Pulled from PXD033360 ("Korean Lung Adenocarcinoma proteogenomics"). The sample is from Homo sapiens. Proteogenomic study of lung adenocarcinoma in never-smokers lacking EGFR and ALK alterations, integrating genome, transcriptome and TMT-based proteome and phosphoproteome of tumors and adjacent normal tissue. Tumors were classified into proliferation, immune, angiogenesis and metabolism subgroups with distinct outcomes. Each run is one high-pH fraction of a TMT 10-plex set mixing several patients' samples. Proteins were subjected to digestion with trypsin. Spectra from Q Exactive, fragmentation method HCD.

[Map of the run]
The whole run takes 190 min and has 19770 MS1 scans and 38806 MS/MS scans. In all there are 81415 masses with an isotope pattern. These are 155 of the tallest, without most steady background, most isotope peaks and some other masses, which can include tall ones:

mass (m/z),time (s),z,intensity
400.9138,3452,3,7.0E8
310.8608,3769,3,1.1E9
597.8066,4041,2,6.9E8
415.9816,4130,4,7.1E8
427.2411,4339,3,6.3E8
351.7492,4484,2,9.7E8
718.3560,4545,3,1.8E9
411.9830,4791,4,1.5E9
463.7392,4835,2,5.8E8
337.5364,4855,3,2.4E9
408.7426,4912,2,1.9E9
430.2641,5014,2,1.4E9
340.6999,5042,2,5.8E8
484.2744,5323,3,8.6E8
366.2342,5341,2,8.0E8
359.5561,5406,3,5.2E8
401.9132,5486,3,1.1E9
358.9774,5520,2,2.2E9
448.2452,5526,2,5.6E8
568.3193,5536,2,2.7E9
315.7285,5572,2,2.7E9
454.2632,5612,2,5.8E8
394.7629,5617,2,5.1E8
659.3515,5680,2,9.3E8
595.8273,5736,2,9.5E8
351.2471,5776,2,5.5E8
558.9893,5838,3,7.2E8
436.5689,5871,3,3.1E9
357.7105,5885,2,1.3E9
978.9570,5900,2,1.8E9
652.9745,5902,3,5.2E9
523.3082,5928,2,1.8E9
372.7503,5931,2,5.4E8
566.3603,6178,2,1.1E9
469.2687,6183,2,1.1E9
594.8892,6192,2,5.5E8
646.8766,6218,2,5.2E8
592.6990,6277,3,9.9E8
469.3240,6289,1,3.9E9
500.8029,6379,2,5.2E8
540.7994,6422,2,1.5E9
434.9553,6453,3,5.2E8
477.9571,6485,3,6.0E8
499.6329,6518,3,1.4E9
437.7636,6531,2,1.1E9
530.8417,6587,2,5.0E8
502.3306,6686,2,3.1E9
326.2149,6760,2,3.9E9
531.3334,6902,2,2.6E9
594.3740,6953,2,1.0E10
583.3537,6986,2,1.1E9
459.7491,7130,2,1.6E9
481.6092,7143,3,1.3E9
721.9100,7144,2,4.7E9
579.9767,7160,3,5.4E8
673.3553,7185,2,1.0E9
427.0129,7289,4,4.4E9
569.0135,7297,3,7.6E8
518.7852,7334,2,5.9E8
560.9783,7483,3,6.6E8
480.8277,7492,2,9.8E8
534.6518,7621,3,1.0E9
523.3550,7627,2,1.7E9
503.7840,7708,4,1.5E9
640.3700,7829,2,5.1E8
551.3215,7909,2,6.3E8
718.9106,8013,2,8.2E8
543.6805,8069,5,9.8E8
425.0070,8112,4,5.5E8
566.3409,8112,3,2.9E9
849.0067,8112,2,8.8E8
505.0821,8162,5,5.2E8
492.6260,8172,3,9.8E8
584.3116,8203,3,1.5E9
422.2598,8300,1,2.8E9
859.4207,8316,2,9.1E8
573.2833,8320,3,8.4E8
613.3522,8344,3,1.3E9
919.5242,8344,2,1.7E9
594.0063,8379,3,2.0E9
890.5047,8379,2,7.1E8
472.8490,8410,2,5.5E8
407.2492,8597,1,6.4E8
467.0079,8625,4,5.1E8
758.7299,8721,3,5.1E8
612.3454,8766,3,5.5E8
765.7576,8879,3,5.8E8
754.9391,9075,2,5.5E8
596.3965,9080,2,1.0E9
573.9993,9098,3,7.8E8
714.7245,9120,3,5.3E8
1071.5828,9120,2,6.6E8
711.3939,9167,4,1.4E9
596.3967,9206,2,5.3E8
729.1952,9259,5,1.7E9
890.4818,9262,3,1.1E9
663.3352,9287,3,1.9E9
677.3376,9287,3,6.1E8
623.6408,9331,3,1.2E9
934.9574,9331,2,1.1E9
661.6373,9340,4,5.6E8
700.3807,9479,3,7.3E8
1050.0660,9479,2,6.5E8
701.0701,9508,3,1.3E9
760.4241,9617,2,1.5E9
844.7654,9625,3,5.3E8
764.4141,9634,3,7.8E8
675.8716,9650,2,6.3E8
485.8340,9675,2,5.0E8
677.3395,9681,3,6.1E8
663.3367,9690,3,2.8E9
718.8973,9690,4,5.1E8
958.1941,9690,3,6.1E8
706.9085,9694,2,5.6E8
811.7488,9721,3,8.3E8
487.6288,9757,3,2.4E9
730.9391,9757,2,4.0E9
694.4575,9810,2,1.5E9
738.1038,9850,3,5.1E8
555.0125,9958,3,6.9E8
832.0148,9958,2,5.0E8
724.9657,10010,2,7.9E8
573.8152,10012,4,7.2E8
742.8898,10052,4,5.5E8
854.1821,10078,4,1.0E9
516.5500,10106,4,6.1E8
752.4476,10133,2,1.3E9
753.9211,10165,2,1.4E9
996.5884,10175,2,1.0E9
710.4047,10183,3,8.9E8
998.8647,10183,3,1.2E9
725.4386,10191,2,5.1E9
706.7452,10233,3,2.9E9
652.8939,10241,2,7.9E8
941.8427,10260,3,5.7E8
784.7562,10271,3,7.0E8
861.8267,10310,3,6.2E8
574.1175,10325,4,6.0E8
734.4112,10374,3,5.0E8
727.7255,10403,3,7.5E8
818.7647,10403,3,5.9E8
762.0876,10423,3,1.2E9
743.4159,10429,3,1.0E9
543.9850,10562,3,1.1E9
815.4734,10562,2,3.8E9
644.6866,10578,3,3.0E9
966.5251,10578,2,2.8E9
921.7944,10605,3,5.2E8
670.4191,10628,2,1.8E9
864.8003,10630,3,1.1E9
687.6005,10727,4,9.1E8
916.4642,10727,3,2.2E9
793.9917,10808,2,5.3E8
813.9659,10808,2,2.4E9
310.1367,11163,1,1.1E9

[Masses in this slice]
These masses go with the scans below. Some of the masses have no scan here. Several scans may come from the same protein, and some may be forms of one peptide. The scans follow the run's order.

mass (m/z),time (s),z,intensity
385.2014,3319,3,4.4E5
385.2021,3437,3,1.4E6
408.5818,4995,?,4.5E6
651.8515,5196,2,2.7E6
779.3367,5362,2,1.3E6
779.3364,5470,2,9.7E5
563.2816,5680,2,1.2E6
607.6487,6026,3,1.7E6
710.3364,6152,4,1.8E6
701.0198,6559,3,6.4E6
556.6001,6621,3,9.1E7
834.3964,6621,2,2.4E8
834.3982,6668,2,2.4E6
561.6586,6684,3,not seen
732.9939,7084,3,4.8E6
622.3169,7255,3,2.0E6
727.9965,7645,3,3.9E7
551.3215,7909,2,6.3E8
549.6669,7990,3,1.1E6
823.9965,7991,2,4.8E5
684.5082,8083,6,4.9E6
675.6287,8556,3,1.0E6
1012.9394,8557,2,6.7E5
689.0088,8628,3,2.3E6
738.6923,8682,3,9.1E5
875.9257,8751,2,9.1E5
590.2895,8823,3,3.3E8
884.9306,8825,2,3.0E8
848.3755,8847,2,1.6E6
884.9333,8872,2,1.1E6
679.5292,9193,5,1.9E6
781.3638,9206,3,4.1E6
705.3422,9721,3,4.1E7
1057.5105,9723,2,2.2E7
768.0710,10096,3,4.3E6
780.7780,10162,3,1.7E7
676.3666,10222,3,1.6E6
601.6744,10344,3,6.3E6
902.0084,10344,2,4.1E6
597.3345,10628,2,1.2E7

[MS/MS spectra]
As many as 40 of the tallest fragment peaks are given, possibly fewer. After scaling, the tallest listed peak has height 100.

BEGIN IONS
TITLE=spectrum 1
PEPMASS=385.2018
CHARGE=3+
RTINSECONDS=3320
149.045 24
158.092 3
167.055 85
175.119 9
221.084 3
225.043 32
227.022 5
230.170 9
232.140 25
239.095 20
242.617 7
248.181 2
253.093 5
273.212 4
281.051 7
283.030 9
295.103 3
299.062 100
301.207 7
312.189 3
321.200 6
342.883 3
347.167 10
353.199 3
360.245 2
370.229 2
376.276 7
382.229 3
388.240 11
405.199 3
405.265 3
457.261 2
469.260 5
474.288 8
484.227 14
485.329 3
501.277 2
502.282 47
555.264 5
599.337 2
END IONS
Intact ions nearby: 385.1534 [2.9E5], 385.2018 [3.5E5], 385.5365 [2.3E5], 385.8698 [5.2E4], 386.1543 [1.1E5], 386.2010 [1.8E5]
Likeliest peptide: (tmt)-ASNPAHN(deam)GR
Reliability: 0.99
Runners-up: n/a
Explained peaks: 175.119 -> y1, 232.140 -> y2, 347.167 -> y3, 484.227 -> y4, 242.617 -> y4 2+, 555.264 -> y5, 301.207 -> b1, 388.240 -> b2, 502.282 -> b3, 599.337 -> b4, 158.092 -> y1-NH3, 370.229 -> b2-H2O, 273.212 -> a1, 360.245 -> a2, 474.288 -> a3, 230.170 -> intact tag

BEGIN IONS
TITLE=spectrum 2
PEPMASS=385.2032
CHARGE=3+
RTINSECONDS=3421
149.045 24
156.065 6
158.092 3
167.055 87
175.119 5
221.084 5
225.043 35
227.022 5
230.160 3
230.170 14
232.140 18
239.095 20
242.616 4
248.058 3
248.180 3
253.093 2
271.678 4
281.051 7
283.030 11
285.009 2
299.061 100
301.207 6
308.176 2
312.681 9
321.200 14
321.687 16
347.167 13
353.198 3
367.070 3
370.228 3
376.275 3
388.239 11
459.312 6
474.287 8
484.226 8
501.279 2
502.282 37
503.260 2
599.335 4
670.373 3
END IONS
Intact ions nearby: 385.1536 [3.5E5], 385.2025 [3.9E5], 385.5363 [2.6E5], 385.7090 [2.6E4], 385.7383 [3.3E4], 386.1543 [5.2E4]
Same precursor as scan 1, but 2 min later. Recurring here: that scan's b2, b3, b4, y1, y2, y3, y4 and y4 2+.
Likeliest peptide: (tmt)-ASNPAHN(deam)GR
Reliability: 0.99
Runners-up: n/a
Explained peaks: 175.119 -> y1, 232.140 -> y2, 347.167 -> y3, 484.226 -> y4, 242.616 -> y4 2+, 301.207 -> b1, 388.239 -> b2, 502.282 -> b3, 599.335 -> b4, 670.373 -> b5, 158.092 -> y1-NH3, 370.228 -> b2-H2O, 474.287 -> a3, 230.170 -> intact tag

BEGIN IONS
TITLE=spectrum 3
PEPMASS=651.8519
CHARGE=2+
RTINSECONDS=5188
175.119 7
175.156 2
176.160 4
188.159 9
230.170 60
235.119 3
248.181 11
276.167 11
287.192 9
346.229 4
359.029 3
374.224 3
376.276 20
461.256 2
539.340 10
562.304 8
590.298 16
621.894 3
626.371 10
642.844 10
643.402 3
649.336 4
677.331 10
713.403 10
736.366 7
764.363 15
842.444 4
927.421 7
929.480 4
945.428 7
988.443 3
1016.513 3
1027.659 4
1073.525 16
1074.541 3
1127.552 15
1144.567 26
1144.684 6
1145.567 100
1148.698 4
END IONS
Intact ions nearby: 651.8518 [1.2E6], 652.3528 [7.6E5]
Likeliest peptide: (tmt)-GSSESSYK(tmt)
Reliability: 0.99
Runners-up: n/a
Explained peaks: 376.276 -> y1, 539.340 -> y2, 626.371 -> y3, 713.403 -> y4, 842.444 -> y5, 929.480 -> y6, 1016.513 -> y7, 287.192 -> b1, 374.224 -> b2, 461.256 -> b3, 590.298 -> b4, 677.331 -> b5, 764.363 -> b6, 927.421 -> b7, 346.229 -> a2, 562.304 -> a4, 649.336 -> a5, 736.366 -> a6, 642.844 -> precursor-H2O 2+, 230.170 -> intact tag

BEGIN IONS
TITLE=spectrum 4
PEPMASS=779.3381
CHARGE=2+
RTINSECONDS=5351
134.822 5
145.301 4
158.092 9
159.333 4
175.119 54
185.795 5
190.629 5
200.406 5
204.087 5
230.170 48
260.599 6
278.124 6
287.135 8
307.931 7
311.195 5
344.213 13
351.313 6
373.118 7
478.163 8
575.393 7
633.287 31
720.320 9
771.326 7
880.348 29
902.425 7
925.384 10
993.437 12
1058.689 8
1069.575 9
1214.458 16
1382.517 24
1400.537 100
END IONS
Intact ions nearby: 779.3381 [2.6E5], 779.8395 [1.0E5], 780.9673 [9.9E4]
Likeliest peptide: (tmt)-NC(cam)Q(deam)SC(cam)LC(cam)TER
Reliability: 0.99
Runners-up: n/a
Explained peaks: 175.119 -> y1, 925.384 -> y7, 1214.458 -> y9, 344.213 -> b1, 633.287 -> b3, 720.320 -> b4, 880.348 -> b5, 993.437 -> b6, 158.092 -> y1-NH3, 287.135 -> y2-NH3, 230.170 -> intact tag

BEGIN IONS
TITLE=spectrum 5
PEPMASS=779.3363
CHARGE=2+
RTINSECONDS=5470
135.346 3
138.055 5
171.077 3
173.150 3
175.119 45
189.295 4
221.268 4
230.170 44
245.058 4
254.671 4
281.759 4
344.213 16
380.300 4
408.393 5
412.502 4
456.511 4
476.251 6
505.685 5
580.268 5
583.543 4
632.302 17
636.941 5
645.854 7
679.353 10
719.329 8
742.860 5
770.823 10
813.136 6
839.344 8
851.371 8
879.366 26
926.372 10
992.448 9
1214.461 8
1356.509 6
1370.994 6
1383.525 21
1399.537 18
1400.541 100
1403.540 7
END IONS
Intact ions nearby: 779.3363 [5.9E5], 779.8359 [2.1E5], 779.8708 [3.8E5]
Likeliest peptide: unidentified

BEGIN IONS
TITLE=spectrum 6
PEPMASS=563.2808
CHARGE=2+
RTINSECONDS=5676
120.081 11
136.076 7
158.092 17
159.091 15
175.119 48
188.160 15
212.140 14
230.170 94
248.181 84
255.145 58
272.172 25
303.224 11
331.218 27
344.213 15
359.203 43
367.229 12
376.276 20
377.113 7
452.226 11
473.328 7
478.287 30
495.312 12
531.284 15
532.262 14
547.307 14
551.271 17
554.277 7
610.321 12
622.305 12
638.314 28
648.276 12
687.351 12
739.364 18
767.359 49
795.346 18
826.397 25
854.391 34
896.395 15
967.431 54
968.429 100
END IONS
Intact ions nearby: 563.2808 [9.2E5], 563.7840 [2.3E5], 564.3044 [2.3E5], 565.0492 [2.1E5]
Likeliest peptide: (tmt)-TFC(cam)ESPR
Reliability: 0.99
Runners-up: n/a
Explained peaks: 175.119 -> y1, 272.172 -> y2, 359.203 -> y3, 648.276 -> y5, 795.346 -> y6, 331.218 -> b1, 478.287 -> b2, 638.314 -> b3, 767.359 -> b4, 854.391 -> b5, 158.092 -> y1-NH3, 255.145 -> y2-NH3, 303.224 -> a1, 610.321 -> a3, 739.364 -> a4, 826.397 -> a5, 554.277 -> precursor-H2O 2+, 377.113 -> internal C(cam)ES, 120.081 -> F immonium, 230.170 -> intact tag

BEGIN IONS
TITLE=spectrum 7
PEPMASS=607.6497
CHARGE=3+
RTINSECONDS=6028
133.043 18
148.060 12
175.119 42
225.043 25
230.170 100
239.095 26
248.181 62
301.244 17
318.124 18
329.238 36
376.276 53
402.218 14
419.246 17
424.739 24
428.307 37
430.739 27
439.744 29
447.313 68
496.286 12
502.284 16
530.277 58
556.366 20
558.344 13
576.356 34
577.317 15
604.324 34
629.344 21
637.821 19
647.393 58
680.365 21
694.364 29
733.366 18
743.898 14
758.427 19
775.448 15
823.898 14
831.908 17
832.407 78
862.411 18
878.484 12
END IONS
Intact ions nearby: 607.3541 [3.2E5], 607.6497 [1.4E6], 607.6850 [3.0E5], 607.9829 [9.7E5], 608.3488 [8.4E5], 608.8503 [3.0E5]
Likeliest peptide: (tmt)-VVQC(cam)SREEGLVC(cam)R
Reliability: 0.99
Runners-up: n/a
Explained peaks: 175.119 -> y1, 604.324 -> y5, 733.366 -> y6, 862.411 -> y7, 329.238 -> b1, 428.307 -> b2, 556.366 -> b3, 637.821 -> b9 2+, 694.364 -> b10 2+, 743.898 -> b11 2+, 318.124 -> y2-NH3, 530.277 -> y4-NH3, 301.244 -> a1, 133.043 -> C(cam) immonium, 230.170 -> intact tag

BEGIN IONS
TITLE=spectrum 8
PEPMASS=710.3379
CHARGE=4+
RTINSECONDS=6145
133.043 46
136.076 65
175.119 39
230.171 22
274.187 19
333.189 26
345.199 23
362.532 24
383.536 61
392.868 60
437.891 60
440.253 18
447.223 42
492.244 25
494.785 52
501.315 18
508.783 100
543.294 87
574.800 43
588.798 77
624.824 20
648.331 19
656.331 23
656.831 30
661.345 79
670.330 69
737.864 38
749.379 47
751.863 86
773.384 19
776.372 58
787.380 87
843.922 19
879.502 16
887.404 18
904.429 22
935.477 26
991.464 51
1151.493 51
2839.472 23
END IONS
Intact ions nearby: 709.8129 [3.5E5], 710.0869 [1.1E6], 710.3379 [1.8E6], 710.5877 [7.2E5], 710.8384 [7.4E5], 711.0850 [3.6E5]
Likeliest peptide: (tmt)-HRDLAGHC(cam)YYALC(cam)SQDC(cam)QVVR picked at isotope +1
Reliability: 0.99
Runners-up: n/a
Explained peaks: 175.119 -> y1, 274.187 -> y2, 501.315 -> y4, 661.345 -> y5, 776.372 -> y6, 904.429 -> y7, 991.464 -> y8, 1151.493 -> y9, 879.502 -> b6, 440.253 -> b6 2+, 508.783 -> b7 2+, 588.798 -> b8 2+, 392.868 -> b8 3+, 670.330 -> b9 2+, 447.223 -> b9 3+, 751.863 -> b10 2+, 787.380 -> b11 2+, 843.922 -> b12 2+, 887.404 -> y7-NH3, 133.043 -> C(cam) immonium, 136.076 -> Y immonium, 230.171 -> intact tag

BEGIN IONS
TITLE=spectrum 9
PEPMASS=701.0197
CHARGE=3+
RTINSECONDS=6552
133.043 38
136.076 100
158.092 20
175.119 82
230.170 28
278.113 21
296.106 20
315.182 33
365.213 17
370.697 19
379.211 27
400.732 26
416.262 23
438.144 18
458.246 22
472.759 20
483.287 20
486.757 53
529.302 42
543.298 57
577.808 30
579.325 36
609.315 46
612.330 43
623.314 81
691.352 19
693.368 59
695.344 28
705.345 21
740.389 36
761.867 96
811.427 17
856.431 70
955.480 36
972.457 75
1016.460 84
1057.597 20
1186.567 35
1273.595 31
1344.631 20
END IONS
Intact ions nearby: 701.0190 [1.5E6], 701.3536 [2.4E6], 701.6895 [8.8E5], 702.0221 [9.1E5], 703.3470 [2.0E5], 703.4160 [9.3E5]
Likeliest peptide: (tmt)-NREQASGLC(cam)YNYQIR
Reliability: 0.99
Runners-up: n/a
Explained peaks: 175.119 -> y1, 416.262 -> y3, 579.325 -> y4, 693.368 -> y5, 856.431 -> y6, 1016.460 -> y7, 1186.567 -> y9, 1273.595 -> y10, 1344.631 -> y11, 315.182 -> b3 2+, 379.211 -> b4 2+, 458.246 -> b6 2+, 486.757 -> b7 2+, 543.298 -> b8 2+, 623.314 -> b9 2+, 761.867 -> b11 2+, 158.092 -> y1-NH3, 483.287 -> b2-NH3, 612.330 -> b3-NH3, 740.389 -> b4-NH3, 370.697 -> b4-NH3 2+, 811.427 -> b5-NH3, 955.480 -> b7-NH3, 695.344 -> precursor-NH3 3+, 278.113 -> internal YN, 438.144 -> internal C(cam)YN, 133.043 -> C(cam) immonium, 136.076 -> Y immonium, 230.170 -> intact tag

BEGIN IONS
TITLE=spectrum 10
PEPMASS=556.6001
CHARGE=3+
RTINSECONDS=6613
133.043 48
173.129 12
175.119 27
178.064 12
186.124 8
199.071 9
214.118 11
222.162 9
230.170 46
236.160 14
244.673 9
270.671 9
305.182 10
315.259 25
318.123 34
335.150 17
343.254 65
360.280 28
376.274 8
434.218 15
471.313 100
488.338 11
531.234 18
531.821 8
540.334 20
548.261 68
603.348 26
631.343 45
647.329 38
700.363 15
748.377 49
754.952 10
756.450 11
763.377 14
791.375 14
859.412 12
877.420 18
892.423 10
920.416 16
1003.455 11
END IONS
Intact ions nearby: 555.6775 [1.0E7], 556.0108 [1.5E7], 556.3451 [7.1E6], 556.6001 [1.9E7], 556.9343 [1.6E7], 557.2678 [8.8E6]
Likeliest peptide: (tmt)-IQC(cam)C(cam)ETVNVC(cam)R
Reliability: 0.99
Runners-up: n/a
Explained peaks: 175.119 -> y1, 335.150 -> y2, 434.218 -> y3, 548.261 -> y4, 647.329 -> y5, 748.377 -> y6, 877.420 -> y7, 343.254 -> b1, 471.313 -> b2, 631.343 -> b3, 791.375 -> b4, 920.416 -> b5, 318.123 -> y2-NH3, 531.234 -> y4-NH3, 859.412 -> y7-H2O, 1003.455 -> b6-H2O, 315.259 -> a1, 603.348 -> a3, 763.377 -> a4, 892.423 -> a5, 186.124 -> internal VN-CO, 214.118 -> internal VN, 133.043 -> C(cam) immonium, 230.170 -> intact tag

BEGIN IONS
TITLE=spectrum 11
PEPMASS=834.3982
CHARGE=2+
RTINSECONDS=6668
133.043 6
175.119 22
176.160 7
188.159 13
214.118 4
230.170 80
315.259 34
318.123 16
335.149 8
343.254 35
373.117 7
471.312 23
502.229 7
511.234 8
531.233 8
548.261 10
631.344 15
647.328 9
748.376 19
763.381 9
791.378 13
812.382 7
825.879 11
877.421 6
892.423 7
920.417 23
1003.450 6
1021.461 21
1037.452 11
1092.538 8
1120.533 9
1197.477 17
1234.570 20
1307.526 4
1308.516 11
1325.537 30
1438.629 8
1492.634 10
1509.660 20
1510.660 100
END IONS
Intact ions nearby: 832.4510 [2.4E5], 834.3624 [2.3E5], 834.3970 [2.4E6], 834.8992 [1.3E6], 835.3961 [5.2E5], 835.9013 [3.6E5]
The same neutral mass as scan 10, at another charge. The peaks in common include scan 10's b4, b5, y1, y2, y4, y5, y6 and y7.
Likeliest peptide: (tmt)-IQC(cam)C(cam)ETVNVC(cam)R
Reliability: 0.99
Runners-up: n/a
Explained peaks: 175.119 -> y1, 335.149 -> y2, 548.261 -> y4, 647.328 -> y5, 748.376 -> y6, 877.421 -> y7, 1037.452 -> y8, 1197.477 -> y9, 1325.537 -> y10, 343.254 -> b1, 471.312 -> b2, 631.344 -> b3, 791.378 -> b4, 920.417 -> b5, 1021.461 -> b6, 1120.533 -> b7, 1234.570 -> b8, 318.123 -> y2-NH3, 531.233 -> y4-NH3, 1307.526 -> y10-H2O, 1308.516 -> y10-NH3, 1003.450 -> b6-H2O, 315.259 -> a1, 763.381 -> a4, 892.423 -> a5, 1092.538 -> a7, 825.879 -> precursor-NH3 2+, 214.118 -> internal VN, 133.043 -> C(cam) immonium, 230.170 -> intact tag

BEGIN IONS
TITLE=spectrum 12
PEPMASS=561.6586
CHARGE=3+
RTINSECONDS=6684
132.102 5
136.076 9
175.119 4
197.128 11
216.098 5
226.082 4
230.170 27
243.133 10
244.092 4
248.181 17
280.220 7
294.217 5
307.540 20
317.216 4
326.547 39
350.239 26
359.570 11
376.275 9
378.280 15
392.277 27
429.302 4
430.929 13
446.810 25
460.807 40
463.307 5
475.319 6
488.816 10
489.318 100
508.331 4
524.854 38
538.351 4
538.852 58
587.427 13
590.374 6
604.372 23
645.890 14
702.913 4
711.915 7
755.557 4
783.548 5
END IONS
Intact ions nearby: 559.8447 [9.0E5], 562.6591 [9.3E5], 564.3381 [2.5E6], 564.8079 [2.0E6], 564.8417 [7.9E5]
Likeliest peptide: (tmt)-K(tmt)PVHGVMTNEI
Reliability: 0.99
Runners-up: n/a
Explained peaks: 132.102 -> y1, 587.427 -> b1, 294.217 -> b1 2+, 783.548 -> b3, 392.277 -> b3 2+, 460.807 -> b4 2+, 489.318 -> b5 2+, 538.852 -> b6 2+, 604.372 -> b7 2+, 711.915 -> b9 2+, 243.133 -> y2-H2O, 645.890 -> b8-H2O 2+, 702.913 -> b9-H2O 2+, 755.557 -> a3, 197.128 -> internal PV, 216.098 -> internal TN, 226.082 -> internal NE-H2O, 244.092 -> internal NE, 230.170 -> intact tag

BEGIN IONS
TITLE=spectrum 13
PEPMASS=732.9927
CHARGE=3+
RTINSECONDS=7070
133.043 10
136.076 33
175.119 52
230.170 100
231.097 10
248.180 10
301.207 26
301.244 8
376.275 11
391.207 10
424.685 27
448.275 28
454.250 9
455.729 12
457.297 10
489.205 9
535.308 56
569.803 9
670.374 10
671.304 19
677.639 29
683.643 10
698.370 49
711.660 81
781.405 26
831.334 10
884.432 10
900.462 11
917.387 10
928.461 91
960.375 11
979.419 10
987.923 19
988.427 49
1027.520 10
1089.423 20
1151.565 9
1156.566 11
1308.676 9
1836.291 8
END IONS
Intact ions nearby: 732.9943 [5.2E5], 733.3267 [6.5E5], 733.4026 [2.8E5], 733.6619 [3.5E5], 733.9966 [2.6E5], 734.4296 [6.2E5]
Likeliest peptide: (tmt)-AFSYTEVEEC(cam)GC(cam)M(ox)GRR
Reliability: 0.99
Runners-up: n/a
Explained peaks: 175.119 -> y1, 301.207 -> b1, 448.275 -> b2, 535.308 -> b3, 698.370 -> b4, 928.461 -> b6, 1027.520 -> b7, 1156.566 -> b8, 781.405 -> b5-H2O, 670.374 -> a4, 900.462 -> a6, 711.660 -> precursor-CH4SO 3+, 231.097 -> internal TE, 133.043 -> C(cam) immonium, 136.076 -> Y immonium, 230.170 -> intact tag

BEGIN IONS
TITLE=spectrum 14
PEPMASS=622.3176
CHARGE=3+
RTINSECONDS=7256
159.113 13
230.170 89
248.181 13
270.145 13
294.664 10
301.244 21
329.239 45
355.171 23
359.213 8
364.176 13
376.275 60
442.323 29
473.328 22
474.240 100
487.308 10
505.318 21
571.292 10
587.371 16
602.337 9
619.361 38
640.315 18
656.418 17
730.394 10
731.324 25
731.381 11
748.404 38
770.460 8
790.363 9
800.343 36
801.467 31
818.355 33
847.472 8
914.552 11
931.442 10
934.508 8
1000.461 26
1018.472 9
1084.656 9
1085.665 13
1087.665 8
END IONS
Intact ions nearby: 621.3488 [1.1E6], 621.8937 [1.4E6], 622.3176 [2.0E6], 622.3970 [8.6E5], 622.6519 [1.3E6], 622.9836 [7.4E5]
Likeliest peptide: (tmt)-EDPC(cam)SLSVENEK(tmt)
Reliability: 0.99
Runners-up: n/a
Explained peaks: 376.275 -> y1, 505.318 -> y2, 619.361 -> y3, 748.404 -> y4, 847.472 -> y5, 934.508 -> y6, 359.213 -> b1, 474.240 -> b2, 571.292 -> b3, 731.324 -> b4, 818.355 -> b5, 931.442 -> b6, 1018.472 -> b7, 487.308 -> y2-H2O, 602.337 -> y3-NH3, 730.394 -> y4-H2O, 731.381 -> y4-NH3, 800.343 -> b5-H2O, 1000.461 -> b7-H2O, 790.363 -> a5, 230.170 -> intact tag

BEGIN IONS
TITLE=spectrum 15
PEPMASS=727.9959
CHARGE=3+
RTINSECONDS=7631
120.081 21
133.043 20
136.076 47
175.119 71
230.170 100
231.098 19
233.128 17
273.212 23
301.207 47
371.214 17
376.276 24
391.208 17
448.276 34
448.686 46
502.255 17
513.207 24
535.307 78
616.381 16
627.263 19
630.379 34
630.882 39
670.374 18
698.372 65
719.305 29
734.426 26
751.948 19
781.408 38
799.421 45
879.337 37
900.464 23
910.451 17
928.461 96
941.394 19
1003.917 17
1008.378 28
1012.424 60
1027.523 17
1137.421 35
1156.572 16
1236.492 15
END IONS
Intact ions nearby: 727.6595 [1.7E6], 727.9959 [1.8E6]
Likeliest peptide: (tmt)-AFSYTEVEEC(cam)GC(cam)MGRR picked at isotope +1
Reliability: 0.99
Runners-up: n/a
Explained peaks: 175.119 -> y1, 448.686 -> y7 2+, 513.207 -> y8 2+, 627.263 -> y10 2+, 301.207 -> b1, 448.276 -> b2, 535.307 -> b3, 698.372 -> b4, 799.421 -> b5, 928.461 -> b6, 1027.523 -> b7, 1156.572 -> b8, 371.214 -> y3-NH3, 502.255 -> y4-NH3, 719.305 -> y6-NH3, 879.337 -> y7-NH3, 1008.378 -> y8-NH3, 1137.421 -> y9-NH3, 1236.492 -> y10-NH3, 781.408 -> b5-H2O, 910.451 -> b6-H2O, 273.212 -> a1, 670.374 -> a4, 900.464 -> a6, 231.098 -> internal TE, 120.081 -> F immonium, 133.043 -> C(cam) immonium, 136.076 -> Y immonium, 230.170 -> intact tag

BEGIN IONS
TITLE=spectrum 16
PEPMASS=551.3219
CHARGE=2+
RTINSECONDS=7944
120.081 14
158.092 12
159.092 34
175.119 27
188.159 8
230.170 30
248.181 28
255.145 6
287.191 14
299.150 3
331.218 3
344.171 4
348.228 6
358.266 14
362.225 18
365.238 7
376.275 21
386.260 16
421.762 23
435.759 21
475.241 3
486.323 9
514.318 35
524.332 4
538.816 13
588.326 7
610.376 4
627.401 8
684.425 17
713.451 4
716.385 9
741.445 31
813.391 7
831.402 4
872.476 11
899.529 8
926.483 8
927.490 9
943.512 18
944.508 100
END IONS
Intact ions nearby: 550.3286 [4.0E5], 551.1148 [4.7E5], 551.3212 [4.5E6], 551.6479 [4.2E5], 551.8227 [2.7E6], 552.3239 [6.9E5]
Likeliest peptide: (tmt)-GVQLGGWR
Reliability: 0.99
Runners-up: n/a
Explained peaks: 175.119 -> y1, 475.241 -> y4, 588.326 -> y5, 716.385 -> y6, 287.191 -> b1, 386.260 -> b2, 514.318 -> b3, 627.401 -> b4, 684.425 -> b5, 741.445 -> b6, 158.092 -> y1-NH3, 344.171 -> y2-NH3, 610.376 -> b4-NH3, 358.266 -> a2, 486.323 -> a3, 713.451 -> a6, 159.092 -> W immonium, 230.170 -> intact tag

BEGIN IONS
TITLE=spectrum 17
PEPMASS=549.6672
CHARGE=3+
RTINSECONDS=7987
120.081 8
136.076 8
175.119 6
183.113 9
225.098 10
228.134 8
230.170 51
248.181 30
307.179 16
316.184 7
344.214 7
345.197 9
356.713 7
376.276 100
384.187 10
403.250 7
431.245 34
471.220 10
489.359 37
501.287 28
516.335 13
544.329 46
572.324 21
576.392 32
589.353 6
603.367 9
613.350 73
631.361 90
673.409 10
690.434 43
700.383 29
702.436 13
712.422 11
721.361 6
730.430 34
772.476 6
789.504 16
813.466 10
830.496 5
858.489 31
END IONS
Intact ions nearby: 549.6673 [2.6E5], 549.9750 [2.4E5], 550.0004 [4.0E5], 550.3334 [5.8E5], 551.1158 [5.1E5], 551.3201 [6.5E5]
Likeliest peptide: (tmt)-GGSISVQVNSIK(tmt)
Reliability: 0.99
Runners-up: n/a
Explained peaks: 376.276 -> y1, 489.359 -> y2, 576.392 -> y3, 690.434 -> y4, 789.504 -> y5, 344.214 -> b2, 431.245 -> b3, 544.329 -> b4, 631.361 -> b5, 730.430 -> b6, 858.489 -> b7, 673.409 -> y4-NH3, 772.476 -> y5-NH3, 613.350 -> b5-H2O, 712.422 -> b6-H2O, 403.250 -> a3, 516.335 -> a4, 603.367 -> a5, 702.436 -> a6, 830.496 -> a7, 228.134 -> internal VQ, 230.170 -> intact tag

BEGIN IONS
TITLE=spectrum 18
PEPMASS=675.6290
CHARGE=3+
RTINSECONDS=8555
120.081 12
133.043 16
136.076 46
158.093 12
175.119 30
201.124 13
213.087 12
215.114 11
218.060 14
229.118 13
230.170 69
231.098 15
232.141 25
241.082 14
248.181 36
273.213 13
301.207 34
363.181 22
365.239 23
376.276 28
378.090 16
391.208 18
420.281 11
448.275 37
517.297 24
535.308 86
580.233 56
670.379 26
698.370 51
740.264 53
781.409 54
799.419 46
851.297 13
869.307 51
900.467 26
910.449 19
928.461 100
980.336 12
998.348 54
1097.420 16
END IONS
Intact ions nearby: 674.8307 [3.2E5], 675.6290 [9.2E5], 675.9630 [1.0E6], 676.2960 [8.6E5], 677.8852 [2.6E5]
Compared with scan 13, the neutral mass is about 172.09 Da lighter. The peaks in common include that scan's b1, b2, b3, b4, b6 and y1.
Likeliest peptide: (tmt)-AFSYTEVEEC(cam)GC(cam)MGR
Reliability: 0.99
Runners-up: n/a
Explained peaks: 175.119 -> y1, 232.141 -> y2, 363.181 -> y3, 580.233 -> y5, 740.264 -> y6, 869.307 -> y7, 998.348 -> y8, 1097.420 -> y9, 301.207 -> b1, 448.275 -> b2, 535.308 -> b3, 698.370 -> b4, 799.419 -> b5, 928.461 -> b6, 158.093 -> y1-NH3, 215.114 -> y2-NH3, 851.297 -> y7-H2O, 980.336 -> y8-H2O, 517.297 -> b3-H2O, 781.409 -> b5-H2O, 910.449 -> b6-H2O, 273.213 -> a1, 420.281 -> a2, 670.379 -> a4, 900.467 -> a6, 201.124 -> internal EV-CO, 213.087 -> internal TE-H2O, 218.060 -> internal C(cam)G, 229.118 -> internal EV, 231.098 -> internal TE, 378.090 -> internal C(cam)GC(cam), 120.081 -> F immonium, 133.043 -> C(cam) immonium, 136.076 -> Y immonium, 230.170 -> intact tag

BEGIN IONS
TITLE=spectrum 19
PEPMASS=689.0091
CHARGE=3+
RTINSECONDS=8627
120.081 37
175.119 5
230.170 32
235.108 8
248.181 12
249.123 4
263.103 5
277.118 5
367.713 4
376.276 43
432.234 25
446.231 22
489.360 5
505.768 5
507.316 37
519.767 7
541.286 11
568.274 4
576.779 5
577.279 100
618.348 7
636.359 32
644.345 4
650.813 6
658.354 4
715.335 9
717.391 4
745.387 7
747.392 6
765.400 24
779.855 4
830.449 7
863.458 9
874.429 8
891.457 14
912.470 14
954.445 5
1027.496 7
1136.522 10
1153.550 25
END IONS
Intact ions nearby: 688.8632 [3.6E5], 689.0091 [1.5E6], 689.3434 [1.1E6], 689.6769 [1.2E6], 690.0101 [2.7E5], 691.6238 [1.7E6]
Likeliest peptide: (tmt)-RMTGSEFDFEEMK(tmt)
Reliability: 0.99
Runners-up: n/a
Explained peaks: 376.276 -> y1, 507.316 -> y2, 636.359 -> y3, 765.400 -> y4, 912.470 -> y5, 1027.496 -> y6, 891.457 -> b6, 446.231 -> b6 2+, 519.767 -> b7 2+, 1153.550 -> b8, 577.279 -> b8 2+, 650.813 -> b9 2+, 715.335 -> b10 2+, 779.855 -> b11 2+, 618.348 -> y3-H2O, 747.392 -> y4-H2O, 658.354 -> b4-NH3, 745.387 -> b5-NH3, 874.429 -> b6-NH3, 1136.522 -> b8-NH3, 568.274 -> b8-H2O 2+, 863.458 -> a6, 235.108 -> internal FD-CO, 249.123 -> internal EF-CO, 263.103 -> internal FD, 277.118 -> internal EF, 120.081 -> F immonium, 230.170 -> intact tag

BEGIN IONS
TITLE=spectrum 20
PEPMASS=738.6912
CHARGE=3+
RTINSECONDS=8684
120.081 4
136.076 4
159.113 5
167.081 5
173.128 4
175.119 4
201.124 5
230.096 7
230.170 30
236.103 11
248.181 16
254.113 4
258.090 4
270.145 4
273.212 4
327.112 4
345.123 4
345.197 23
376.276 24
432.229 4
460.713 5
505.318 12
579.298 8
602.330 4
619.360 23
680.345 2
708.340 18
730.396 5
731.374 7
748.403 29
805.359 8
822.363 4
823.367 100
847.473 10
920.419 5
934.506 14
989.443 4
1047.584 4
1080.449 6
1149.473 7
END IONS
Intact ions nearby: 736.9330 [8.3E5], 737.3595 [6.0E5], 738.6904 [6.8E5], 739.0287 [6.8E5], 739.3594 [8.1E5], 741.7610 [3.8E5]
Compared with scan 14, the neutral mass is about 349.12 Da heavier. Recurring here: that scan's y1, y2, y3, y4, y5 and y6. Shifted by that mass: that scan's b1 to 708.340 (b4 here), b2 to 823.367 (b5 here), b3 to 920.419 (b6 here), b4 to 1080.449 (b7 here).
Likeliest peptide: (tmt)-N(deam)SFEDPC(cam)SLSVENEK(tmt)
Reliability: 0.99
Runners-up: n/a
Explained peaks: 376.276 -> y1, 505.318 -> y2, 619.360 -> y3, 748.403 -> y4, 847.473 -> y5, 934.506 -> y6, 1047.584 -> y7, 345.197 -> b1, 432.229 -> b2, 579.298 -> b3, 708.340 -> b4, 823.367 -> b5, 920.419 -> b6, 1080.449 -> b7, 602.330 -> y3-NH3, 730.396 -> y4-H2O, 731.374 -> y4-NH3, 805.359 -> b5-H2O, 1149.473 -> b8-H2O, 680.345 -> a4, 173.128 -> internal SL-CO, 201.124 -> internal SL, 230.096 -> internal PC(cam)-CO, 258.090 -> internal PC(cam), 327.112 -> internal PC(cam)S-H2O, 345.123 -> internal PC(cam)S, 120.081 -> F immonium, 230.170 -> intact tag

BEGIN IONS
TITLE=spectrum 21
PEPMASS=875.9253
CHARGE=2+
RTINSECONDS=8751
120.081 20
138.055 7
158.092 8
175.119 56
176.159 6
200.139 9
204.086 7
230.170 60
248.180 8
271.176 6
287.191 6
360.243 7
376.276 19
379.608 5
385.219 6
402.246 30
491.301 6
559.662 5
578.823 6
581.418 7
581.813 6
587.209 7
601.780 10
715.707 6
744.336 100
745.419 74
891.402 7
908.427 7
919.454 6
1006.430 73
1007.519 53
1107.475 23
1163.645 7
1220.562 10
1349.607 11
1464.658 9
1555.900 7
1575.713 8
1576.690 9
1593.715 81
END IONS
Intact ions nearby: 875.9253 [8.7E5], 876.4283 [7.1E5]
Likeliest peptide: (tmt)-GTD(-h2o)SGDFDTLENLR
Reliability: 0.30
Runners-up: (tmt)-GTDSGD(-h2o)FDTLENLR 0.30; (tmt)-GTDS(-h2o)GDFDTLENLR 0.15; (tmt)-GT(-h2o)DSGDFDTLENLR 0.05
Explained peaks under the best match: 175.119 -> y1, 402.246 -> y3, 745.419 -> y6, 1007.519 -> y8, 1464.658 -> y13, 287.191 -> b1, 744.336 -> b6, 891.402 -> b7, 1006.430 -> b8, 1107.475 -> b9, 1220.562 -> b10, 1349.607 -> b11, 158.092 -> y1-NH3, 271.176 -> y2-NH3, 385.219 -> y3-NH3, 360.243 -> a2, 120.081 -> F immonium, 230.170 -> intact tag

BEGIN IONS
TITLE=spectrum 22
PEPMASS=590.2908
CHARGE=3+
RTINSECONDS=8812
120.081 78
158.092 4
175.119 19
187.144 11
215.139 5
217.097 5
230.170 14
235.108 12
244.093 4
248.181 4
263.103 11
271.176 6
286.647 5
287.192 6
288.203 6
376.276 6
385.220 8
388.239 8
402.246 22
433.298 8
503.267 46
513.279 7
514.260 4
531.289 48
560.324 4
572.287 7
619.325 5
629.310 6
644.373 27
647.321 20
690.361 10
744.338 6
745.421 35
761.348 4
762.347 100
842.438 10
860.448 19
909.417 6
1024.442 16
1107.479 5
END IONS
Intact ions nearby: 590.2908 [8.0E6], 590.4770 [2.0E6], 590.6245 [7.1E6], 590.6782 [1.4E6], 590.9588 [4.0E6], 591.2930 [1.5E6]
Likeliest peptide: (tmt)-GTDSGDFDTLENLR
Reliability: 0.99
Runners-up: n/a
Explained peaks: 175.119 -> y1, 288.203 -> y2, 402.246 -> y3, 531.289 -> y4, 644.373 -> y5, 745.421 -> y6, 860.448 -> y7, 287.192 -> b1, 388.239 -> b2, 503.267 -> b3, 647.321 -> b5, 762.347 -> b6, 909.417 -> b7, 1024.442 -> b8, 158.092 -> y1-NH3, 271.176 -> y2-NH3, 385.220 -> y3-NH3, 513.279 -> y4-H2O, 514.260 -> y4-NH3, 842.438 -> y7-H2O, 572.287 -> b4-H2O, 629.310 -> b5-H2O, 744.338 -> b6-H2O, 1107.479 -> b9-H2O, 619.325 -> a5, 187.144 -> internal TL-CO, 215.139 -> internal TL, 235.108 -> internal DF-CO, 244.093 -> internal EN, 263.103 -> internal DF, 120.081 -> F immonium, 230.170 -> intact tag

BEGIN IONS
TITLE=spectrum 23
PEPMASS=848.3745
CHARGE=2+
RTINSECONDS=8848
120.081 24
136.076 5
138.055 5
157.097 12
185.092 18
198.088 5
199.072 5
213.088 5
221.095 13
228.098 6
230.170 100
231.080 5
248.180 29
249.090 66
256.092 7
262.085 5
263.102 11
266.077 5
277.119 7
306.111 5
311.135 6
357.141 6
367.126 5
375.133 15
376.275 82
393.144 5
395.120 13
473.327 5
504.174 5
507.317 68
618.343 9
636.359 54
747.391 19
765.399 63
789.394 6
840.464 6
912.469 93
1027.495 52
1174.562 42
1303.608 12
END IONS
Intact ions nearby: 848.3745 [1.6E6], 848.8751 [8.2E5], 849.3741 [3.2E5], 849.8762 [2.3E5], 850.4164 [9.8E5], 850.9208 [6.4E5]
Compared with scan 19, the neutral mass is about 369.27 Da lighter. Recurring here: that scan's y1, y2, y3, y4, y5 and y6.
Likeliest peptide: M(ox)TGSEFDFEEMK(tmt)
Reliability: 0.99
Runners-up: n/a
Explained peaks: 376.275 -> y1, 507.317 -> y2, 636.359 -> y3, 765.399 -> y4, 912.469 -> y5, 1027.495 -> y6, 1174.562 -> y7, 1303.608 -> y8, 249.090 -> b2, 306.111 -> b3, 393.144 -> b4, 618.343 -> y3-H2O, 747.391 -> y4-H2O, 185.092 -> b2-CH4SO, 231.080 -> b2-H2O, 375.133 -> b4-H2O, 504.174 -> b5-H2O, 221.095 -> a2, 263.102 -> internal FD, 277.119 -> internal EF, 120.081 -> F immonium, 230.170 -> intact tag

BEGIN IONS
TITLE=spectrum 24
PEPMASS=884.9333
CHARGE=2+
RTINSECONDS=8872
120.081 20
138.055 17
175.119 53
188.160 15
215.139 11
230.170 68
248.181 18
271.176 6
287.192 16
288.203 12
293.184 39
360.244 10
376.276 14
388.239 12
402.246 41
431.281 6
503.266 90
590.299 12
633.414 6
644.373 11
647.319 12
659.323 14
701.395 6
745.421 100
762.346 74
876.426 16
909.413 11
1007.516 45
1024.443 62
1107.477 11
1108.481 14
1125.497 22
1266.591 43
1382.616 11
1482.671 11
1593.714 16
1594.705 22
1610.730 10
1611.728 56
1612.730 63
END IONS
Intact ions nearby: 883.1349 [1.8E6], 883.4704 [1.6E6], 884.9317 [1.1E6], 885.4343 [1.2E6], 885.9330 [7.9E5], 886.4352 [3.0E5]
Same neutral mass as scan 22, at another charge. The peaks in common include scan 22's b6, b7, b8, y1, y2, y3, y5 and y6.
Likeliest peptide: (tmt)-GTDSGDFDTLENLR
Reliability: 0.99
Runners-up: n/a
Explained peaks: 175.119 -> y1, 288.203 -> y2, 402.246 -> y3, 644.373 -> y5, 745.421 -> y6, 1007.516 -> y8, 1266.591 -> y11, 1482.671 -> y13, 287.192 -> b1, 388.239 -> b2, 503.266 -> b3, 590.299 -> b4, 647.319 -> b5, 762.346 -> b6, 909.413 -> b7, 1024.443 -> b8, 1125.497 -> b9, 271.176 -> y2-NH3, 1107.477 -> b9-H2O, 360.244 -> a2, 876.426 -> precursor-NH3 2+, 215.139 -> internal TL, 120.081 -> F immonium, 230.170 -> intact tag, 1108.481 -> b9-H2O isotope

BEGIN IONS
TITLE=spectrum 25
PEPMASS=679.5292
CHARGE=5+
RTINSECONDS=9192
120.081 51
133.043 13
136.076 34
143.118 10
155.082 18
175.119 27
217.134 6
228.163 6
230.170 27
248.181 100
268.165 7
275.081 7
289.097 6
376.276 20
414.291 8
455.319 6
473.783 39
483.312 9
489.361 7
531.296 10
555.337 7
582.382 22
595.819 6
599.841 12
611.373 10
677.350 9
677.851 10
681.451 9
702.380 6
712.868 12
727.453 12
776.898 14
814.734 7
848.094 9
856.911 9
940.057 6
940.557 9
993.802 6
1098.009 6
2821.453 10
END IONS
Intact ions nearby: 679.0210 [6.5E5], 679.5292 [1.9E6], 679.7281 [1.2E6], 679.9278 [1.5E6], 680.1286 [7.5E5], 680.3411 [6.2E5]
Likeliest peptide: (tmt)-FPGLC(cam)NYVFSEHC(cam)GAAYEDFNIQLRR picked at isotope +1
Reliability: 0.90
Runners-up: n/a
Explained peaks: 175.119 -> y1, 473.783 -> y7 2+, 531.296 -> y8 2+, 595.819 -> y9 2+, 677.350 -> y10 2+, 712.868 -> y11 2+, 776.898 -> y13 2+, 856.911 -> y14 2+, 555.337 -> y4-NH3, 1098.009 -> y18-H2O 2+, 268.165 -> internal PGL, 289.097 -> internal C(cam)GA, 120.081 -> F immonium, 133.043 -> C(cam) immonium, 136.076 -> Y immonium, 230.170 -> intact tag, 677.851 -> y10 2+ isotope

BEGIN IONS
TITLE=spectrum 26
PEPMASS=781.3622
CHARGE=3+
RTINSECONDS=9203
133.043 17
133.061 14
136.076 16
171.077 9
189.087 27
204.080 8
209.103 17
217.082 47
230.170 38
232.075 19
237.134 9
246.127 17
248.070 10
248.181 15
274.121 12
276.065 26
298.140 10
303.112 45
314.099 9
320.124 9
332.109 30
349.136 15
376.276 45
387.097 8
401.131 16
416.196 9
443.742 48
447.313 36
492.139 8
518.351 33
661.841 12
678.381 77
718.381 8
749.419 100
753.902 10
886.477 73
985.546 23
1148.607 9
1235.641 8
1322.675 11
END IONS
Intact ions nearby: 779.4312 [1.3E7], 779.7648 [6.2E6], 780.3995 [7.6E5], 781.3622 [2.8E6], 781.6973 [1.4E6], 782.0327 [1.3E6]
Likeliest peptide: SEDC(cam)LC(cam)AALSSYVHAC(cam)AAK(tmt)
Reliability: 0.99
Runners-up: n/a
Explained peaks: 376.276 -> y1, 447.313 -> y2, 518.351 -> y3, 678.381 -> y4, 749.419 -> y5, 886.477 -> y6, 443.742 -> y6 2+, 985.546 -> y7, 1148.607 -> y8, 1235.641 -> y9, 1322.675 -> y10, 661.841 -> y10 2+, 718.381 -> y11 2+, 753.902 -> y12 2+, 217.082 -> b2, 332.109 -> b3, 492.139 -> b4, 314.099 -> b3-H2O, 189.087 -> a2, 204.080 -> internal C(cam)A-CO, 209.103 -> internal HA, 232.075 -> internal C(cam)A, 237.134 -> internal VH, 246.127 -> internal C(cam)L-CO, 248.070 -> internal DC(cam)-CO, 274.121 -> internal C(cam)L, 276.065 -> internal DC(cam), 303.112 -> internal C(cam)AA, 416.196 -> internal LC(cam)AA, 133.043 -> C(cam) immonium, 136.076 -> Y immonium, 230.170 -> intact tag

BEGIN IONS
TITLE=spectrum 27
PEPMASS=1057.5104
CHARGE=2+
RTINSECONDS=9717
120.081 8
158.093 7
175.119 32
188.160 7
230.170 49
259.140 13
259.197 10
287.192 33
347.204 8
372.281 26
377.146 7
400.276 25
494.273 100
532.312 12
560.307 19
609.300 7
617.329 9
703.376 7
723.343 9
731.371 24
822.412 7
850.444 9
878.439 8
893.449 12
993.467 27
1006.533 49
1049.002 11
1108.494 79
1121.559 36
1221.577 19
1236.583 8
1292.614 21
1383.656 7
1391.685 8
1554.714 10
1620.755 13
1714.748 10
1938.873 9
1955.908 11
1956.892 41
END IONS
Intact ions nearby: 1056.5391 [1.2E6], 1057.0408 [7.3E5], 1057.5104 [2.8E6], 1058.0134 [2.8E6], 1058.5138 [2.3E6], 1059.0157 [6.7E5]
Likeliest peptide: (tmt)-GLC(cam)GNFDDIAVNDFATR
Reliability: 0.99
Runners-up: n/a
Explained peaks: 175.119 -> y1, 347.204 -> y3, 494.273 -> y4, 609.300 -> y5, 723.343 -> y6, 822.412 -> y7, 893.449 -> y8, 1006.533 -> y9, 1121.559 -> y10, 1236.583 -> y11, 1383.656 -> y12, 1554.714 -> y14, 1714.748 -> y15, 287.192 -> b1, 400.276 -> b2, 560.307 -> b3, 617.329 -> b4, 731.371 -> b5, 878.439 -> b6, 993.467 -> b7, 1108.494 -> b8, 1221.577 -> b9, 1292.614 -> b10, 1391.685 -> b11, 1620.755 -> b13, 158.093 -> y1-NH3, 259.140 -> y2-NH3, 259.197 -> a1, 372.281 -> a2, 532.312 -> a3, 703.376 -> a5, 850.444 -> a6, 1049.002 -> precursor-NH3 2+, 377.146 -> internal NFD, 120.081 -> F immonium, 230.170 -> intact tag

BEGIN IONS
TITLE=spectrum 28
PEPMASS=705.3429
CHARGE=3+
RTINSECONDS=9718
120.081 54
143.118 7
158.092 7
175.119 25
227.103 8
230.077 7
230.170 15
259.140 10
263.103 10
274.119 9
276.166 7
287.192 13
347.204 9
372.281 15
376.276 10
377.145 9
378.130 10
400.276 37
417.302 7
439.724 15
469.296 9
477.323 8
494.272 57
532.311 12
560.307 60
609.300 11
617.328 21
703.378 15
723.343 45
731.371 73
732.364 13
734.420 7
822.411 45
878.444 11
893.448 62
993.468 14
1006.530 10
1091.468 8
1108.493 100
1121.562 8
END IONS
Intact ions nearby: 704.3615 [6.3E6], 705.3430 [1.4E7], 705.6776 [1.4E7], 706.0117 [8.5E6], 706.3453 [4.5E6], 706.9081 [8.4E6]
The same neutral mass as scan 27, in a different charge state and at about the same time. Recurring here: that scan's y3, y4, y5, y6, y7, y8, y9 and y10.
Likeliest peptide: (tmt)-GLC(cam)GNFDDIAVNDFATR
Reliability: 0.99
Runners-up: n/a
Explained peaks: 175.119 -> y1, 276.166 -> y2, 347.204 -> y3, 494.272 -> y4, 609.300 -> y5, 723.343 -> y6, 822.411 -> y7, 893.448 -> y8, 1006.530 -> y9, 1121.562 -> y10, 287.192 -> b1, 400.276 -> b2, 560.307 -> b3, 617.328 -> b4, 731.371 -> b5, 878.444 -> b6, 993.468 -> b7, 1108.493 -> b8, 158.092 -> y1-NH3, 259.140 -> y2-NH3, 1091.468 -> b8-NH3, 372.281 -> a2, 532.311 -> a3, 703.378 -> a5, 230.077 -> internal ND, 263.103 -> internal FD, 377.145 -> internal NFD, 378.130 -> internal FDD, 120.081 -> F immonium, 230.170 -> intact tag

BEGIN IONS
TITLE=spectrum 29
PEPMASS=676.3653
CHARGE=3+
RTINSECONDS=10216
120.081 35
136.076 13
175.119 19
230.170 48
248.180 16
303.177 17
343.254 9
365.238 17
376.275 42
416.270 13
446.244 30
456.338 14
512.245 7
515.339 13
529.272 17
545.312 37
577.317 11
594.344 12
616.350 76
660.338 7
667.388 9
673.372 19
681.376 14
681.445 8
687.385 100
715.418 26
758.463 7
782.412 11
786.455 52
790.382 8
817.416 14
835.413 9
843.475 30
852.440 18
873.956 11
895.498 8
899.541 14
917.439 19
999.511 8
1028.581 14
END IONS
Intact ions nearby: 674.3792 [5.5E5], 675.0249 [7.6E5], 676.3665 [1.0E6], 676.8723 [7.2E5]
Likeliest peptide: (tmt)-SVVGDVLEFGNSW(diox)K(tmt)
Reliability: 0.90
Runners-up: n/a
Explained peaks: 376.275 -> y1, 594.344 -> y2, 681.376 -> y3, 852.440 -> y5, 999.511 -> y6, 416.270 -> b2, 515.339 -> b3, 687.385 -> b5, 786.455 -> b6, 899.541 -> b7, 1028.581 -> b8, 577.317 -> y2-NH3, 835.413 -> y5-NH3, 758.463 -> a6, 120.081 -> F immonium, 230.170 -> intact tag

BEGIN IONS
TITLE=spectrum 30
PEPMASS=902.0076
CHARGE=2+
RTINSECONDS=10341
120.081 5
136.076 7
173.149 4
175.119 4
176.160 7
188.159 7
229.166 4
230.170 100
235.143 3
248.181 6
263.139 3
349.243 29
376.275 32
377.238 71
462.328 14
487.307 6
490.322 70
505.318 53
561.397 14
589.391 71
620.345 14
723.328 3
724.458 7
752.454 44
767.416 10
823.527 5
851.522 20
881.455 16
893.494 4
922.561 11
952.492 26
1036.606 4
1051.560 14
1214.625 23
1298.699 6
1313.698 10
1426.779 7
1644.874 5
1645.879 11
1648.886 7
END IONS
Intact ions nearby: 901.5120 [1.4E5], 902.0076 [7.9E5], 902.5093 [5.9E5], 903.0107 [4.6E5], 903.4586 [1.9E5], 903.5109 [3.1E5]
Likeliest peptide: (tmt)-FLVYVANFDEK(tmt)
Reliability: 0.99
Runners-up: n/a
Explained peaks: 376.275 -> y1, 505.318 -> y2, 620.345 -> y3, 767.416 -> y4, 881.455 -> y5, 952.492 -> y6, 1051.560 -> y7, 1214.625 -> y8, 1313.698 -> y9, 1426.779 -> y10, 377.238 -> b1, 490.322 -> b2, 589.391 -> b3, 752.454 -> b4, 851.522 -> b5, 922.561 -> b6, 1036.606 -> b7, 1298.699 -> b9, 487.307 -> y2-H2O, 349.243 -> a1, 462.328 -> a2, 561.397 -> a3, 724.458 -> a4, 823.527 -> a5, 893.494 -> precursor-NH3 2+, 235.143 -> internal VY-CO, 263.139 -> internal VY, 120.081 -> F immonium, 136.076 -> Y immonium, 230.170 -> intact tag

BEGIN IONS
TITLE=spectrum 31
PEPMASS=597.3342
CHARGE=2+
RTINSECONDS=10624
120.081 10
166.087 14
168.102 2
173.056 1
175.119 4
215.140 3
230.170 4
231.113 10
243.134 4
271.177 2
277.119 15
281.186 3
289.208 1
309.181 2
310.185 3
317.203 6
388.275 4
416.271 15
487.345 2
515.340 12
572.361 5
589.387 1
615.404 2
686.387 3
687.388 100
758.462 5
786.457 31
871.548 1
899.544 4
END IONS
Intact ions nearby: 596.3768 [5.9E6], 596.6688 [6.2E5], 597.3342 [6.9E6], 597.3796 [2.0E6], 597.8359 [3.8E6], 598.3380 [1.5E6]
Relative to scan 29, the neutral mass is about 833.42 Da lighter. The peaks in common include scan 29's b2, b3, b5, b6 and b7. Shifted by that mass: that scan's y6 to 166.087 (y1 here).
Likeliest peptide: (tmt)-SVVGDVLEF
Reliability: 0.99
Runners-up: n/a
Explained peaks: 166.087 -> y1, 317.203 -> b1, 416.271 -> b2, 515.340 -> b3, 572.361 -> b4, 687.388 -> b5, 786.457 -> b6, 899.544 -> b7, 277.119 -> y2-H2O, 289.208 -> a1, 388.275 -> a2, 487.345 -> a3, 758.462 -> a6, 871.548 -> a7, 173.056 -> internal GD, 215.140 -> internal LE-CO, 243.134 -> internal LE, 120.081 -> F immonium, 230.170 -> intact tag

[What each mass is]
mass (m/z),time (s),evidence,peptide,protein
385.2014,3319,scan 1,(tmt)-ASNPAHN(deam)GR,MUC5AC
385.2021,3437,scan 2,(tmt)-ASNPAHN(deam)GR,MUC5AC
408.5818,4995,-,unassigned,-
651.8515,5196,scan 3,(tmt)-GSSESSYK(tmt),MUC5AC
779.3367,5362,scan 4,(tmt)-NC(cam)Q(deam)SC(cam)LC(cam)TER,MUC5AC
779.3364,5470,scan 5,unassigned,-
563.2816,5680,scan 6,(tmt)-TFC(cam)ESPR,MUC5AC
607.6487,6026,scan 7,(tmt)-VVQC(cam)SREEGLVC(cam)R,MUC5AC
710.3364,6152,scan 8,(tmt)-HRDLAGHC(cam)YYALC(cam)SQDC(cam)QVVR picked at isotope +1,MUC5AC
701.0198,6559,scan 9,(tmt)-NREQASGLC(cam)YNYQIR,MUC5AC
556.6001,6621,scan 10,(tmt)-IQC(cam)C(cam)ETVNVC(cam)R,MUC5AC
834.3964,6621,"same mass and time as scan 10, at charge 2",(tmt)-IQC(cam)C(cam)ETVNVC(cam)R,MUC5AC
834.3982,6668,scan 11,(tmt)-IQC(cam)C(cam)ETVNVC(cam)R,MUC5AC
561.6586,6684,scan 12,(tmt)-K(tmt)PVHGVMTNEI,MUC5AC
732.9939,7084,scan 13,(tmt)-AFSYTEVEEC(cam)GC(cam)M(ox)GRR,MUC5AC
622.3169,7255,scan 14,(tmt)-EDPC(cam)SLSVENEK(tmt),MUC5AC
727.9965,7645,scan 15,(tmt)-AFSYTEVEEC(cam)GC(cam)MGRR picked at isotope +1,MUC5AC
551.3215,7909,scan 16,(tmt)-GVQLGGWR,MUC5AC
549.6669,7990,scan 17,(tmt)-GGSISVQVNSIK(tmt),NOLC1
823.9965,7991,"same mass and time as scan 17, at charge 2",(tmt)-GGSISVQVNSIK(tmt),NOLC1
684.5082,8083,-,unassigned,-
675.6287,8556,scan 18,(tmt)-AFSYTEVEEC(cam)GC(cam)MGR,MUC5AC
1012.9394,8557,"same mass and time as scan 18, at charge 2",(tmt)-AFSYTEVEEC(cam)GC(cam)MGR,MUC5AC
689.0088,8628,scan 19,(tmt)-RMTGSEFDFEEMK(tmt),GDI2
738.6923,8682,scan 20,(tmt)-N(deam)SFEDPC(cam)SLSVENEK(tmt),MUC5AC
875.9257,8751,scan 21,(tmt)-GTD(-h2o)SGDFDTLENLR (site uncertain),MUC5AC
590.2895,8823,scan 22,(tmt)-GTDSGDFDTLENLR,MUC5AC
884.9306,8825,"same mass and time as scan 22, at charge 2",(tmt)-GTDSGDFDTLENLR,MUC5AC
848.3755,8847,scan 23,M(ox)TGSEFDFEEMK(tmt),GDI2
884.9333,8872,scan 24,(tmt)-GTDSGDFDTLENLR,MUC5AC
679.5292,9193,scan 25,(tmt)-FPGLC(cam)NYVFSEHC(cam)GAAYEDFNIQLRR picked at isotope +1,MUC5AC
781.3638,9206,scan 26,SEDC(cam)LC(cam)AALSSYVHAC(cam)AAK(tmt),MUC5AC (or a close relative)
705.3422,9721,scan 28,(tmt)-GLC(cam)GNFDDIAVNDFATR,MUC5AC
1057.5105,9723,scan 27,(tmt)-GLC(cam)GNFDDIAVNDFATR,MUC5AC
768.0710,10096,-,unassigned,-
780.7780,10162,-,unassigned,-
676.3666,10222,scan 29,(tmt)-SVVGDVLEFGNSW(diox)K(tmt),MUC5AC
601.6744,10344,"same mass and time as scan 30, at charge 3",(tmt)-FLVYVANFDEK(tmt),GDI2
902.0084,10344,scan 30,(tmt)-FLVYVANFDEK(tmt),GDI2
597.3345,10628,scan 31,(tmt)-SVVGDVLEF,MUC5AC

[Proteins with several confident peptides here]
- Scans 1, 2, 3, 4, 6, 7, 8, 9, 10, 11, 12, 13, 14, 15, 16, 18, 20, 21, 22, 24, 25, 26, 27, 28, 29 and 31: 20 peptides of Mucin-5AC (MUC5AC, P98088). These scans cover residues 30-37, 71-79, 99-124, 611-625, 667-693, 1034-1050, 1053-1066, 1255-1264, 1401-1414, 1458-1472, 1614-1620, 1668-1678, 1808-1820, 4800-4820, 4993-5003 and 5603-5618 of its 5654 residues. 1 of the peptides could also come from a close relative.
- Scans 19, 23 and 30: 3 peptides of Rab GDP dissociation inhibitor beta (GDI2, P50395). These scans cover residues 143-153 and 423-435 of its 445 residues.